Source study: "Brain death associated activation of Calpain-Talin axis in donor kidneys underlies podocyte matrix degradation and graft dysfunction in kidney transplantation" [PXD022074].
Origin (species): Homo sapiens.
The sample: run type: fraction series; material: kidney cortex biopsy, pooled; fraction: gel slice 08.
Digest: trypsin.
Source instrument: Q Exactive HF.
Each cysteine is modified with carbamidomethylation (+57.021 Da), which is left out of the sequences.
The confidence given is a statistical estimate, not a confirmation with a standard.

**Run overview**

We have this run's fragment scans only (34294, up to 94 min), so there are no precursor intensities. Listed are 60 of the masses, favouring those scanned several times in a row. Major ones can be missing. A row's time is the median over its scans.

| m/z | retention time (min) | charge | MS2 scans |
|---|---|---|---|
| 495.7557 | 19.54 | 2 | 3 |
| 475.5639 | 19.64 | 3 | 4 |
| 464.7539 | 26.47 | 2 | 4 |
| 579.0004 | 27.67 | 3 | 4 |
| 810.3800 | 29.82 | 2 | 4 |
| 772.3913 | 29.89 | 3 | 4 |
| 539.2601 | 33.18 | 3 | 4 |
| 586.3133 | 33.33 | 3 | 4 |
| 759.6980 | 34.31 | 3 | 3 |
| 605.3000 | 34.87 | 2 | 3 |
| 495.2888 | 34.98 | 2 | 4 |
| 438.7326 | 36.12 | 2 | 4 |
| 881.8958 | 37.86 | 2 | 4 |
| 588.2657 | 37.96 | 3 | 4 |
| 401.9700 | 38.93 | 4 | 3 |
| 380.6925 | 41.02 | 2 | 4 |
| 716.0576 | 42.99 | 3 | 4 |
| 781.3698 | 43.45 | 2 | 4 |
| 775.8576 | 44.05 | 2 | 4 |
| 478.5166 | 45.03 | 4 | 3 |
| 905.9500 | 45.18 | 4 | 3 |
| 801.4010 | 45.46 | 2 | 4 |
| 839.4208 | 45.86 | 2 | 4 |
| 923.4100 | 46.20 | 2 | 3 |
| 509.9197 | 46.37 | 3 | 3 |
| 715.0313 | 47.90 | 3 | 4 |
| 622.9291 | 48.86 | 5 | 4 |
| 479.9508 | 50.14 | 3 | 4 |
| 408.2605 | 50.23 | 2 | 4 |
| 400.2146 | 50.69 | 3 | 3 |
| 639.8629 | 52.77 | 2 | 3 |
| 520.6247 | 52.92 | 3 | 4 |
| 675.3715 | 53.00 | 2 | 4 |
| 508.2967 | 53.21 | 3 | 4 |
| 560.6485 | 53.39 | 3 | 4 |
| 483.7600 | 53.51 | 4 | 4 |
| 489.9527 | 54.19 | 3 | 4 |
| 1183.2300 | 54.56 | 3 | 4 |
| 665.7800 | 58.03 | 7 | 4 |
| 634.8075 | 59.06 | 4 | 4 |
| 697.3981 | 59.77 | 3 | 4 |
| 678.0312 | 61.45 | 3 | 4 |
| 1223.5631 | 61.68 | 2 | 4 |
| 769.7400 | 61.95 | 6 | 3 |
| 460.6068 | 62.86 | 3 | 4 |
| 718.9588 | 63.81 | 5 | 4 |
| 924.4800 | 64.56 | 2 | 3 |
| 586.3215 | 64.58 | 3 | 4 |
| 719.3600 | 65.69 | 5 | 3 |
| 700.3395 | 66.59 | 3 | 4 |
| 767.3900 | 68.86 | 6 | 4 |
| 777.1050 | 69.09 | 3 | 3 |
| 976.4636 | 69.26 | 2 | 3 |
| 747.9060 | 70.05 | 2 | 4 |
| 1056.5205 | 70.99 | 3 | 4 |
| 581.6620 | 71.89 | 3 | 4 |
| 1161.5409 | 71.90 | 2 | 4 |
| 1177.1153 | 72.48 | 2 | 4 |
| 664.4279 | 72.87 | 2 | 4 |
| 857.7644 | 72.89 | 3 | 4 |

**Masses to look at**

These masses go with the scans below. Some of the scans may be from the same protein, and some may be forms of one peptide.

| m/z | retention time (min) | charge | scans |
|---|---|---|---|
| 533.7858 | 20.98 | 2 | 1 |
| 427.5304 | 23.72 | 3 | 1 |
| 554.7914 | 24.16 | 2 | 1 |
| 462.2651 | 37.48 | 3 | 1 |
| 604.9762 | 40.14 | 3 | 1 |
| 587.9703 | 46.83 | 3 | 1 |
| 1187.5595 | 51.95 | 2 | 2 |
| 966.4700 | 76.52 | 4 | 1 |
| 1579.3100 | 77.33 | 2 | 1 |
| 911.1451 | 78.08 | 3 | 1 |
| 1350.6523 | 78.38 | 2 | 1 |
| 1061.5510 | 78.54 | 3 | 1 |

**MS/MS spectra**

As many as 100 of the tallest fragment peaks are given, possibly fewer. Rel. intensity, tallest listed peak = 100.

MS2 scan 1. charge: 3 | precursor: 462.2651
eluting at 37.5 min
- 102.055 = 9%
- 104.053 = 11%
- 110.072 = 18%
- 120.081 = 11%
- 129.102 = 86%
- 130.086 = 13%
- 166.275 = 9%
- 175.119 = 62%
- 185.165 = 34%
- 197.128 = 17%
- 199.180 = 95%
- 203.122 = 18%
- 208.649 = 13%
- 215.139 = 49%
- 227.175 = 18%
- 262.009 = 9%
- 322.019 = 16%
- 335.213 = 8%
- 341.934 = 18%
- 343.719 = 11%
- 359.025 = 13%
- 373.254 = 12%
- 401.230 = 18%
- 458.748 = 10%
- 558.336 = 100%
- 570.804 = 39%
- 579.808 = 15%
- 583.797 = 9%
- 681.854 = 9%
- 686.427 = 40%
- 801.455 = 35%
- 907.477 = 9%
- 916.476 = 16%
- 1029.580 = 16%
Peak identities: y(1) +R 175.119, y(3) +VV 373.254, y(5) +GQ 558.336, y(6) +K 686.427, y(6) 2+ 343.719, y(7) +D 801.455, y(7) 2+ 401.230, y(8) +D 916.476, y(8) 2+ 458.748, y(9) +L 1029.580, y(10) 2+ +E 579.808, b(2) +II 227.175, y(10)-H2O 2+ 570.804, a(2) 199.180, immonium E 102.055
Potential peptides:
  IIELDDKGQVVR	99%
Protein: Gamma-butyrobetaine dioxygenase (BBOX1, O75936)

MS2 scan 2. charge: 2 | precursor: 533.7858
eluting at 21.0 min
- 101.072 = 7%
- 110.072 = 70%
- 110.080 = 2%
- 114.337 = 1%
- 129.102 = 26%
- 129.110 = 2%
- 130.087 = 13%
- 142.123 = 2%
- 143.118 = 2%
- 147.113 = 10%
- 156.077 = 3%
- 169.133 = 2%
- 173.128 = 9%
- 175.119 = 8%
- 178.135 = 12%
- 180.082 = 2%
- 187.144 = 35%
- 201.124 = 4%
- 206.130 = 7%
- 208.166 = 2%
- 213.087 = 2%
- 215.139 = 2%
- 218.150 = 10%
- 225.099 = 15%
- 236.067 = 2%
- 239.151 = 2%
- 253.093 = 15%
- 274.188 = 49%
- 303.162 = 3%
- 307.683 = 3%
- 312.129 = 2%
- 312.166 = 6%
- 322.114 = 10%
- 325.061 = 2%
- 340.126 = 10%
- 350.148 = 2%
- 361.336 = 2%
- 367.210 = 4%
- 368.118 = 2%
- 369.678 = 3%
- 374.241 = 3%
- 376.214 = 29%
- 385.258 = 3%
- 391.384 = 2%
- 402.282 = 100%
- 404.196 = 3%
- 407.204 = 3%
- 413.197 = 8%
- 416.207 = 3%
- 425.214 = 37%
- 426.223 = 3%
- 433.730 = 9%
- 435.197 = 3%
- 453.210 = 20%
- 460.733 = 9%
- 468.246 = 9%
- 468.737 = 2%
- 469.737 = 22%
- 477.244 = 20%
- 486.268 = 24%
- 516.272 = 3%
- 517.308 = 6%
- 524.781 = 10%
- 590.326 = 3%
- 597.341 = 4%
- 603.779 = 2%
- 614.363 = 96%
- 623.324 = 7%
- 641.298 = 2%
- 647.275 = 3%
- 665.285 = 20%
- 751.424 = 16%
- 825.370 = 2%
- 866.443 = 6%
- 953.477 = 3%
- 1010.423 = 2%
Peak identities: y(1) +K 147.113, y(3) +VR 402.282, y(4) +D 517.308, y(5) +P 614.363, y(5) 2+ 307.683, y(6) +H 751.424, y(6) 2+ 376.214, y(7) +D 866.443, y(7) 2+ 433.730, y(8) +S 953.477, y(8) 2+ 477.244, b(2) +LS 201.124, b(4) +DH 453.210, b(6) +PD 665.285, b(8) 2+ +VR 460.733, y(1)-H2O 129.102, y(1)-NH3 130.087, y(3)-NH3 385.258, y(5)-NH3 597.341, y(6)-H2O 2+ 367.210, y(7)-NH3 2+ 425.214, y(8)-H2O 2+ 468.246, y(8)-NH3 2+ 468.737, b(4)-H2O 435.197, b(6)-H2O 647.275, a(2) 173.128, p-H2O 2+ 524.781, internal PD 213.087, internal DH-CO 225.099, internal DH 253.093, internal SDH-H2O 322.114, internal SDH 340.126, internal DHP 350.148, immonium H 110.072
Potential peptides:
  LSDHPDVRK	99%
Protein: Cytosolic 10-formyltetrahydrofolate dehydrogenase (ALDH1L1, O75891)

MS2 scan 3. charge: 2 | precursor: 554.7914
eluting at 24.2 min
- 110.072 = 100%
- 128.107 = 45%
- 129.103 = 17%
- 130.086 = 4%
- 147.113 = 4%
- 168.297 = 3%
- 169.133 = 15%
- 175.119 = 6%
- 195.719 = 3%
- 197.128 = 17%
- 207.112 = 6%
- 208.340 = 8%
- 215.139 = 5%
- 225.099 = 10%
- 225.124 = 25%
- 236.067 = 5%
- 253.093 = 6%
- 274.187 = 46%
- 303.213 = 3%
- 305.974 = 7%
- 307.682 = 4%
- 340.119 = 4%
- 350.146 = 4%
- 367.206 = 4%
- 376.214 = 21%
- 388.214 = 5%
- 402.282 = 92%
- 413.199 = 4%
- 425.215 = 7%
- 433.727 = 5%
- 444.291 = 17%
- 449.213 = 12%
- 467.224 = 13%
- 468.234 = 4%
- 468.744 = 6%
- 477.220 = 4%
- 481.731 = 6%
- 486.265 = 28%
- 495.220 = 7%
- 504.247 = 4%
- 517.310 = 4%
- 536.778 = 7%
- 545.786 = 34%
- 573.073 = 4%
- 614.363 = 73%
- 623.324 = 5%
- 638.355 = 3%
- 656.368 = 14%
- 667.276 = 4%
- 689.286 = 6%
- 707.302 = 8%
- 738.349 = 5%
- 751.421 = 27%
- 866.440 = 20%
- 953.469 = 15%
Relative to scan 2, the neutral mass is about 42.01 Da heavier. Recurring here: that scan's y(4), y(5), y(5) 2+, y(6), y(6) 2+, y(7), y(7) 2+ and y(8). Shifted by that mass, divided by the ion's charge: that scan's b(4) to 495.220, b(6) to 707.302, b(8) 2+ to 481.731.
Peak identities: y(1) +K 147.113, y(2) +R 303.213, y(3) +V 402.282, y(4) +D 517.310, y(5) +P 614.363, y(5) 2+ 307.682, y(6) +H 751.421, y(6) 2+ 376.214, y(7) +D 866.440, y(7) 2+ 433.727, y(8) +S 953.469, b(4) 495.220, b(6) +PD 707.302, b(8) 2+ +VR 481.731, y(1)-H2O 129.103, y(1)-NH3 130.086, y(6)-H2O 2+ 367.206, y(7)-NH3 2+ 425.215, y(8)-H2O 2+ 468.234, b(2)-H2O 225.124, b(6)-H2O 689.286, a(1) 128.107, a(2) 215.139, a(4) 467.224, p-H2O 2+ 545.786, internal DH-CO 225.099, internal DH 253.093, internal DHP 350.146, internal HPDV 449.213, immonium H 110.072
Potential peptides:
  (+42.01)-LSDHPDVRK	90%
Protein: Cytosolic 10-formyltetrahydrofolate dehydrogenase (ALDH1L1, O75891)

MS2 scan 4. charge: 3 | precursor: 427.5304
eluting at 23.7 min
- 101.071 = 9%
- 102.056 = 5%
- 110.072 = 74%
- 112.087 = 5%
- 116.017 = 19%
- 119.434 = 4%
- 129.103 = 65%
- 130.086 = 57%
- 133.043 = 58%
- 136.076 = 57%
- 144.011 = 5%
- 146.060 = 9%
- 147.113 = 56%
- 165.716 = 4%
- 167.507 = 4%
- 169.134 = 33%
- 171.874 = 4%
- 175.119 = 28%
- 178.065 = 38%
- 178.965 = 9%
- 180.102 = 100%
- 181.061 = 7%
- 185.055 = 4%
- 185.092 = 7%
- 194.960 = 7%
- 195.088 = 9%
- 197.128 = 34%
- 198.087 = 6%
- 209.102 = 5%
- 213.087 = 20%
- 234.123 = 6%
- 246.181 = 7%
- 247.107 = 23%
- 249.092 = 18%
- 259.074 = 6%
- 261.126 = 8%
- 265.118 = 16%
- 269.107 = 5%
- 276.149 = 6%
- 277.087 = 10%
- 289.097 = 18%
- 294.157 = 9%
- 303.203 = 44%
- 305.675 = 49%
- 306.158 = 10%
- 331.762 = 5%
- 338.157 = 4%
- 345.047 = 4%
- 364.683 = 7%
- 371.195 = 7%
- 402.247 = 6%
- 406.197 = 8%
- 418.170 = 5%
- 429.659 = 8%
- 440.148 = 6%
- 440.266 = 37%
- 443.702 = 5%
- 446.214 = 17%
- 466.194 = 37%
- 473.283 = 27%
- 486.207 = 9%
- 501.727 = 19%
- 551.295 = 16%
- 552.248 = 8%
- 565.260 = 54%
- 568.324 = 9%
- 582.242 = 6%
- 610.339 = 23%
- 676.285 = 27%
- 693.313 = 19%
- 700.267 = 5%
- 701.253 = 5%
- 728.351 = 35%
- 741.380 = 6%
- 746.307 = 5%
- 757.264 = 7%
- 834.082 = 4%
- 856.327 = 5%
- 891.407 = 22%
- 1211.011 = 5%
Peak identities: y(1) +K 147.113, y(2) +V 246.181, y(3) +G 303.203, y(4) +H 440.266, y(5) +Q 568.324, y(6) +C 728.351, y(6) 2+ 364.683, y(7) +Y 891.407, y(7) 2+ 446.214, b(2) +LM(+15.99) 261.126, y(1)-H2O 129.103, y(1)-NH3 130.086, y(5)-NH3 551.295, y(5)-NH3 2+ 276.149, y(8)-H2O 2+ 501.727, b(2)-CH4SO 197.128, p-CH4SO 3+ 406.197, internal HGV 294.157, internal M(+15.99)EY 440.148, immonium Q 101.071, immonium E 102.056, immonium H 110.072, immonium C(cam) 133.043, immonium Y 136.076
Potential peptides:
  LM(+15.99)EYCQHGVK	99%
Protein: Cytosolic 10-formyltetrahydrofolate dehydrogenase (ALDH1L1, O75891)

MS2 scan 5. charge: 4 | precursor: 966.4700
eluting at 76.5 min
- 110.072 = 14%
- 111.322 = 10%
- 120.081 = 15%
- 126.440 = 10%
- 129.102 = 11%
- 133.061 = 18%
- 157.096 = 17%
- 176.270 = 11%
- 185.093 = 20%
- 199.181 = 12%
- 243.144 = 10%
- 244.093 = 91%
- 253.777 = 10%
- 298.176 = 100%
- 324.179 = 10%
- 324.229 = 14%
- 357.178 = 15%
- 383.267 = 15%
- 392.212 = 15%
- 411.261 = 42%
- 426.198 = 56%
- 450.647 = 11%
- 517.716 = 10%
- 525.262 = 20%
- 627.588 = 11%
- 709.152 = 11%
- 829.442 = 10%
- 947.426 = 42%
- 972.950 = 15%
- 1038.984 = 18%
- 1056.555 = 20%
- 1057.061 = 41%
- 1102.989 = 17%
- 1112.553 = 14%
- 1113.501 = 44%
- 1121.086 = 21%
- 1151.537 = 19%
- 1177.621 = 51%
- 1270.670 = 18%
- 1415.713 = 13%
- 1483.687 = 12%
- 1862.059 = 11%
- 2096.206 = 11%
Peak identities: y(9) 947.426, y(13) 1483.687, y(18) 2+ 972.950, b(2) +SP 185.093, b(3) +L 298.176, b(4) +I 411.261, b(15) 2+ 829.442, a(2) 157.096, a(4) 383.267, internal PLI 324.229, immonium F 120.081
Potential peptides:
  SPLIIFADCDLNKAVQMGMSSVFFNKGENCIAAGR selected as M+2	30%
  SPLIIFADCDLNKAVQ(+0.98)MGMSSVFFNKGENCIAAGR selected as M+1	20%
  SPLIIFADCDLN(+0.98)KAVQMGMSSVFFNKGENCIAAGR selected as M+1	5%
  anything else	45%
Protein: Cytosolic 10-formyltetrahydrofolate dehydrogenase (ALDH1L1, O75891), if the peptide is right

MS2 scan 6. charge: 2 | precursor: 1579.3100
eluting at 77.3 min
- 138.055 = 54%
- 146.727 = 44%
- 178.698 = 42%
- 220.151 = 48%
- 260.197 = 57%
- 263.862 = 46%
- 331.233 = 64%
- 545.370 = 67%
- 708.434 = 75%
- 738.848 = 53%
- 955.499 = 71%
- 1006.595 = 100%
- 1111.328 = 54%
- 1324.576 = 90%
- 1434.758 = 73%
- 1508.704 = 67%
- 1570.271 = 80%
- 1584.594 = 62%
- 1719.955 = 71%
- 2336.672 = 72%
Peak identities: y(2) +LK 260.197, y(3) +A 331.233, y(5) +TL 545.370, y(6) +Y 708.434, y(10) 1006.595, y(17) 1719.955, b(11) 1324.576, b(13) +LA 1508.704
Potential peptides:
  LADLMEQHQEELATIEALDAGAVYTLALK selected as M+1	90%
Protein: Cytosolic 10-formyltetrahydrofolate dehydrogenase (ALDH1L1, O75891)

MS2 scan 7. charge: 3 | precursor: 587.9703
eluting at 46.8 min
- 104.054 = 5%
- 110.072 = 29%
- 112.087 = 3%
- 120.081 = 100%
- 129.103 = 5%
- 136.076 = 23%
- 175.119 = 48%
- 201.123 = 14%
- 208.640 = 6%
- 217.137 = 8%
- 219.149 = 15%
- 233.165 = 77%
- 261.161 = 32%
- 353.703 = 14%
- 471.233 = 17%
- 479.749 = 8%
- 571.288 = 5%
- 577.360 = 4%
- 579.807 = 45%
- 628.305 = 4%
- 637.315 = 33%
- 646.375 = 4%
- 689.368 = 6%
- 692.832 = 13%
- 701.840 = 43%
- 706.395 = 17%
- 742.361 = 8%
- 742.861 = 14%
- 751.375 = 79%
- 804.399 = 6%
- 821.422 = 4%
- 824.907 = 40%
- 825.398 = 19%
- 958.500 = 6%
Peak identities: y(1) +R 175.119, y(4) +FVR 577.360, y(5) +E 706.395, y(5) 2+ 353.703, y(6) +D 821.422, y(7) +H 958.500, y(7) 2+ 479.749, y(9) 2+ +SI 579.807, y(10) 2+ +D 637.315, y(11) 2+ +E 701.840, y(12) 2+ +V 751.375, y(13) 2+ +F 824.907, b(2) +LF 261.161, b(7) 804.399, b(8) 2+ +H 471.233, y(5)-NH3 689.368, y(9)-NH3 2+ 571.288, y(10)-H2O 2+ 628.305, y(11)-H2O 2+ 692.832, y(12)-H2O 2+ 742.361, y(12)-NH3 2+ 742.861, a(2) 233.165, internal SI 201.123, immonium H 110.072, immonium R-NH3 112.087, immonium F 120.081
Potential peptides:
  LFVEDSIHDEFVRR	99%
Protein: Cytosolic 10-formyltetrahydrofolate dehydrogenase (ALDH1L1, O75891)

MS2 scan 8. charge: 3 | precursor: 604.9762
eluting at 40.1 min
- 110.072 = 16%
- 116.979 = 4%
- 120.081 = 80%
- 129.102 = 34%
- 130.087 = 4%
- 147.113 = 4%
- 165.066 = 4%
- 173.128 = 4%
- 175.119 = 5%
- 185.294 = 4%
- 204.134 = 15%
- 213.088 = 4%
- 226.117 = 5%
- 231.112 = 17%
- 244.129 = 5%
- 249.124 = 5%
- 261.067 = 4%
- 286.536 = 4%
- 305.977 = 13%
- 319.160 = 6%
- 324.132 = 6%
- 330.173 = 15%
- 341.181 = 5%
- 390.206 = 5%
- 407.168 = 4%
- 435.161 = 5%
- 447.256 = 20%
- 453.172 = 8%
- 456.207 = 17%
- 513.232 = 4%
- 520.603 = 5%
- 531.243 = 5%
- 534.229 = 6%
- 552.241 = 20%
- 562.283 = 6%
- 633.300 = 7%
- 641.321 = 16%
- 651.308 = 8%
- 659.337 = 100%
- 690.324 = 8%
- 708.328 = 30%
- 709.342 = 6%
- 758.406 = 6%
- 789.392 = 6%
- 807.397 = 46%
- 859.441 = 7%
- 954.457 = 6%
Peak identities: y(1) +K 147.113, y(2) +G 204.134, y(3) +D 319.160, y(4) +K 447.256, y(5) +D 562.283, y(6) +P 659.337, y(6) 2+ 330.173, y(7) +V 758.406, y(8) +T 859.441, b(3) +EGH 324.132, b(4) +E 453.172, b(5) +V 552.241, b(6) +V 651.308, b(7) +G 708.328, b(8) +V 807.397, b(9) +F 954.457, y(1)-H2O 129.102, y(1)-NH3 130.087, y(6)-H2O 641.321, b(4)-H2O 435.161, b(5)-H2O 534.229, b(6)-H2O 633.300, b(7)-H2O 690.324, b(8)-H2O 789.392, internal PD 213.088, internal FT-H2O 231.112, internal DK 244.129, internal FT 249.124, internal PDK 341.181, internal PDKD 456.207, internal PDKDG 513.232, immonium H 110.072, immonium F 120.081
Potential peptides:
  EGHEVVGVFTVPDKDGK	99%
Protein: Cytosolic 10-formyltetrahydrofolate dehydrogenase (ALDH1L1, O75891)

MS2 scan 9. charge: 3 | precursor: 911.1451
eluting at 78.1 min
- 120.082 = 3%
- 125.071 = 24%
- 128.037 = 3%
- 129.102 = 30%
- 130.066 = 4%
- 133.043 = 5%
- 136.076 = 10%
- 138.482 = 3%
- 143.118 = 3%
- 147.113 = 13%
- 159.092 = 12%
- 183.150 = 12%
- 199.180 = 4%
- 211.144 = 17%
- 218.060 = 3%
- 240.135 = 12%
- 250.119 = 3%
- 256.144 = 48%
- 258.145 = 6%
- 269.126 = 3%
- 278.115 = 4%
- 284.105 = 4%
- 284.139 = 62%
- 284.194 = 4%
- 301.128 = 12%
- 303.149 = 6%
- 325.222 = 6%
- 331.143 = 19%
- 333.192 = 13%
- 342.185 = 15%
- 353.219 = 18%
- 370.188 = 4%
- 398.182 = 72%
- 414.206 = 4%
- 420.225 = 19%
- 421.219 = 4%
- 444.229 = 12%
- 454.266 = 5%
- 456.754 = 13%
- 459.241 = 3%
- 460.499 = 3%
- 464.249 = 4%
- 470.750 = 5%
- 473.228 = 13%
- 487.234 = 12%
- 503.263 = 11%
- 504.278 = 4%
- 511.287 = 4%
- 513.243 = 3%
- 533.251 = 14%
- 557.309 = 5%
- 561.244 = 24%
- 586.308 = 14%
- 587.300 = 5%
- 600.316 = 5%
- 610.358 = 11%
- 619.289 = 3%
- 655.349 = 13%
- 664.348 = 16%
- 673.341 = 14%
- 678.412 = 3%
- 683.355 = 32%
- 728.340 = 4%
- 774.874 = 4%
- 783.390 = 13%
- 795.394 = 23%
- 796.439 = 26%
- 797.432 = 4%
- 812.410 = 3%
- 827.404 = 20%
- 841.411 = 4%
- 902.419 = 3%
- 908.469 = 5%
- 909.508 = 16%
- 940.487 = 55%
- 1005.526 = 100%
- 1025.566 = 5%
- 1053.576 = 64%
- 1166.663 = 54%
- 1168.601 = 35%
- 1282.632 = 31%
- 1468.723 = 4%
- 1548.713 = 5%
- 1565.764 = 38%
Peak identities: y(1) +K 147.113, y(2) +W 333.192, y(3) +S 420.225, y(5) +ML 664.348, y(6) +M 795.394, y(7) +L 908.469, y(8) +P 1005.526, y(8) 2+ 503.263, y(9) +Y 1168.601, y(10) +N 1282.632, y(11) +W 1468.723, y(12) +P 1565.764, y(12) 2+ 783.390, b(2) +KE 258.145, b(4) +PV 454.266, b(5) +G 511.287, b(5) 2+ 256.144, b(6) +V 610.358, b(8) +CG 827.404, b(8) 2+ 414.206, b(9) +I 940.487, b(9) 2+ 470.750, b(10) +I 1053.576, b(11) +I 1166.663, y(1)-H2O 129.102, y(12)-NH3 2+ 774.874, b(2)-H2O 240.135, internal IP-CO 183.150, internal IP 211.144, internal CG 218.060, internal NY-CO 250.119, internal NY 278.115, internal PW 284.139, internal WN 301.128, internal CGI 331.143, internal PLM 342.185, internal PVGV 353.219, internal PWN 398.182, internal CGII 444.229, internal PLMM 473.228, internal PWNY 561.244, internal PLMML 586.308, internal PLMMLS 673.341, immonium C(cam) 133.043, immonium Y 136.076, immonium W 159.092
Potential peptides:
  KEPVGVCGIIIPWNYPLMMLSWK	99%
Protein: Cytosolic 10-formyltetrahydrofolate dehydrogenase (ALDH1L1, O75891)

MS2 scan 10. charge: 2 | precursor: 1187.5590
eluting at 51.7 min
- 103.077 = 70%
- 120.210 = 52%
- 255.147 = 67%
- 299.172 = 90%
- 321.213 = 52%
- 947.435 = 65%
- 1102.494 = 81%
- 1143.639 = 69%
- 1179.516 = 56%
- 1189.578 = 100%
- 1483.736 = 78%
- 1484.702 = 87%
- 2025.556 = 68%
Peak identities: y(9) 947.435, y(11) +NK 1189.578, y(20) 2+ 1102.494, b(3) +AVQ 299.172, b(14) 1484.702
Potential peptides:
  AVQMGMSSVFFNKGENCIAAGR	90%
Protein: Cytosolic 10-formyltetrahydrofolate dehydrogenase (ALDH1L1, O75891)

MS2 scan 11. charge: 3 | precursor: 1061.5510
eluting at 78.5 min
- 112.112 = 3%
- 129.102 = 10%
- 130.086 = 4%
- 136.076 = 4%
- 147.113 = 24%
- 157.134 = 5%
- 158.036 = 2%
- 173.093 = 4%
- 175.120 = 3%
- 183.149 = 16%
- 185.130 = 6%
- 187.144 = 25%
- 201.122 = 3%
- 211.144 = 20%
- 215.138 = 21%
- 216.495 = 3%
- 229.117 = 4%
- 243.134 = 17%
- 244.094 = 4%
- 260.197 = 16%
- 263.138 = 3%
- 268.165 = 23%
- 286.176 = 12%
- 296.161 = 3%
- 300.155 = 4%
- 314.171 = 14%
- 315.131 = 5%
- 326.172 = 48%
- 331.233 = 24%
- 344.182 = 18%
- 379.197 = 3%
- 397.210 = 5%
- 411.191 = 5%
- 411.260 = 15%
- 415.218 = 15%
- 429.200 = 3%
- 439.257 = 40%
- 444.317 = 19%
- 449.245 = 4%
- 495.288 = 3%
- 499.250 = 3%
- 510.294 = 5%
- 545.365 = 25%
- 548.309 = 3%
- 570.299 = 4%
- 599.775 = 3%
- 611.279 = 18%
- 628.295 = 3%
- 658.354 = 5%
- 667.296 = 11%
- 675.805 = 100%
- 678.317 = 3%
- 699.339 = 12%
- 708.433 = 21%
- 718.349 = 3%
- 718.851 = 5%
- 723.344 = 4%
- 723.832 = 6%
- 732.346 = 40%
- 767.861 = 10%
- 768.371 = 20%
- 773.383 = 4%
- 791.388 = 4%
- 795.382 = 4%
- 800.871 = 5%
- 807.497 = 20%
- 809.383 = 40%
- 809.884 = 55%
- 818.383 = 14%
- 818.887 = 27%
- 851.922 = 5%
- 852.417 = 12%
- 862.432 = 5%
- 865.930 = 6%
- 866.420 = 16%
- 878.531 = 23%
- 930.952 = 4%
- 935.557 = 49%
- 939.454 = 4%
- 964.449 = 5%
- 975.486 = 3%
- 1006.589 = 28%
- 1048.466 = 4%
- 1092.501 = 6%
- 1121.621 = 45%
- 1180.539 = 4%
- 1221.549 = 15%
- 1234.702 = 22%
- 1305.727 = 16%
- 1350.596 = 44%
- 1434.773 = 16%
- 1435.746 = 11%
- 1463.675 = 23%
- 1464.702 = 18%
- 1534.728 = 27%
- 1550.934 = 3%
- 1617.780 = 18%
Peak identities: y(1) +K 147.113, y(2) +L 260.197, y(3) +A 331.233, y(4) +L 444.317, y(5) +T 545.365, y(6) +Y 708.433, y(7) +V 807.497, y(8) +A 878.531, y(9) +G 935.557, y(10) +A 1006.589, y(11) +D 1121.621, y(12) +L 1234.702, y(13) +A 1305.727, y(14) +E 1434.773, b(2) +(+26.02)-LA 211.144, b(3) +D 326.172, b(4) +L 439.257, b(5) +M 570.299, b(6) +E 699.339, b(8) +QH 964.449, b(9) +Q 1092.501, b(10) +E 1221.549, b(10) 2+ 611.279, b(11) +E 1350.596, b(11) 2+ 675.805, b(12) +L 1463.675, b(12) 2+ 732.346, b(13) +A 1534.728, b(13) 2+ 767.861, b(14) 2+ +T 818.383, b(16) 2+ +IE 939.454, y(1)-H2O 129.102, y(1)-NH3 130.086, y(10)-NH3 2+ 495.288, b(7)-H2O 809.383, b(11)-NH3 2+ 667.296, b(12)-H2O 2+ 723.344, b(12)-NH3 2+ 723.832, b(14)-H2O 1617.780, b(14)-NH3 2+ 809.884, b(15)-H2O 2+ 865.930, b(15)-NH3 2+ 866.420, b(16)-NH3 2+ 930.952, a(1) 112.112, a(2) 183.149, a(4) 411.260, internal LA-CO 157.134, internal AT 173.093, internal LA 185.130, internal TI-CO 187.144, internal DL-CO 201.122, internal TI 215.138, internal DL 229.117, internal EL 243.134, internal DAG 244.094, internal VY 263.138, internal LAT-H2O 268.165, internal LAT 286.176, internal ELA-H2O 296.161, internal ADL 300.155, internal ELA 314.171, internal DAGA 315.131, internal TIE 344.182, internal ELAT 415.218, internal EALD 429.200, immonium Y 136.076
Potential peptides:
  (+26.02)-LADLMEQHQEELATIEALDAGAVYTLALK	85%
  anything else	15%
Protein: Cytosolic 10-formyltetrahydrofolate dehydrogenase (ALDH1L1, O75891)

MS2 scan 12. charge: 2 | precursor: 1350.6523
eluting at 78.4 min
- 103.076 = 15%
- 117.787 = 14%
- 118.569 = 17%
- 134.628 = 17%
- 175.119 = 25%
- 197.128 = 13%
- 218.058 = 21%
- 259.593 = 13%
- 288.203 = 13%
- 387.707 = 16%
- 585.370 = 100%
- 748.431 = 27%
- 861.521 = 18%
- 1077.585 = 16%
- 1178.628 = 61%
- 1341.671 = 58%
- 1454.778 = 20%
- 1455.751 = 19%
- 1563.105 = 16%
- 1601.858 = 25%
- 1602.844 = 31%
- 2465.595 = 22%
Peak identities: y(1) +R 175.119, y(2) +I 288.203, y(5) +PTV 585.370, y(6) +Y 748.431, y(7) +L 861.521, y(9) +SE 1077.585, y(10) +T 1178.628, y(12) +LY 1454.778, y(13) +F 1601.858, b(2) +GC 218.058, p-H2O 2+ 1341.671
Potential peptides:
  GCLSSSFSCLFLYTSELYPTVIR	90%
Protein: Organic anion transporter 3 (SLC22A8, Q8TCC7)

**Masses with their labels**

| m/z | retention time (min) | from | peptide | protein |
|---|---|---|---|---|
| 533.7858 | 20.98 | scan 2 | LSDHPDVRK | ALDH1L1 |
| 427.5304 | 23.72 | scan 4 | LM(+15.99)EYCQHGVK | ALDH1L1 |
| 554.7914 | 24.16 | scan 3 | (+42.01)-LSDHPDVRK | ALDH1L1 |
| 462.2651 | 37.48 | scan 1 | IIELDDKGQVVR | BBOX1 |
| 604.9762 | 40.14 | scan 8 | EGHEVVGVFTVPDKDGK | ALDH1L1 |
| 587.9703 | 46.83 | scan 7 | LFVEDSIHDEFVRR | ALDH1L1 |
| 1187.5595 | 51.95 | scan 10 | AVQMGMSSVFFNKGENCIAAGR | ALDH1L1 |
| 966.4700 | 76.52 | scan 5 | SPLIIFADCDLNKAVQMGMSSVFFNKGENCIAAGR selected as M+2 (only a guess) | ALDH1L1, if the peptide is right |
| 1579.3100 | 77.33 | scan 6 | LADLMEQHQEELATIEALDAGAVYTLALK selected as M+1 | ALDH1L1 |
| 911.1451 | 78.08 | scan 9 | KEPVGVCGIIIPWNYPLMMLSWK | ALDH1L1 |
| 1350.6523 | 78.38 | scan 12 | GCLSSSFSCLFLYTSELYPTVIR | SLC22A8 |
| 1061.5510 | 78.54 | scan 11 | (+26.02)-LADLMEQHQEELATIEALDAGAVYTLALK | ALDH1L1 |

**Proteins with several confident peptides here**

- Scans 2, 3, 4, 6, 7, 8, 9, 10 and 11: 7 peptides of Cytosolic 10-formyltetrahydrofolate dehydrogenase (ALDH1L1, O75891). These scans cover residues 22-38, 492-520, 561-583, 637-645, 691-726 and 758-767 of its 902 residues. Scan 5 may belong here too.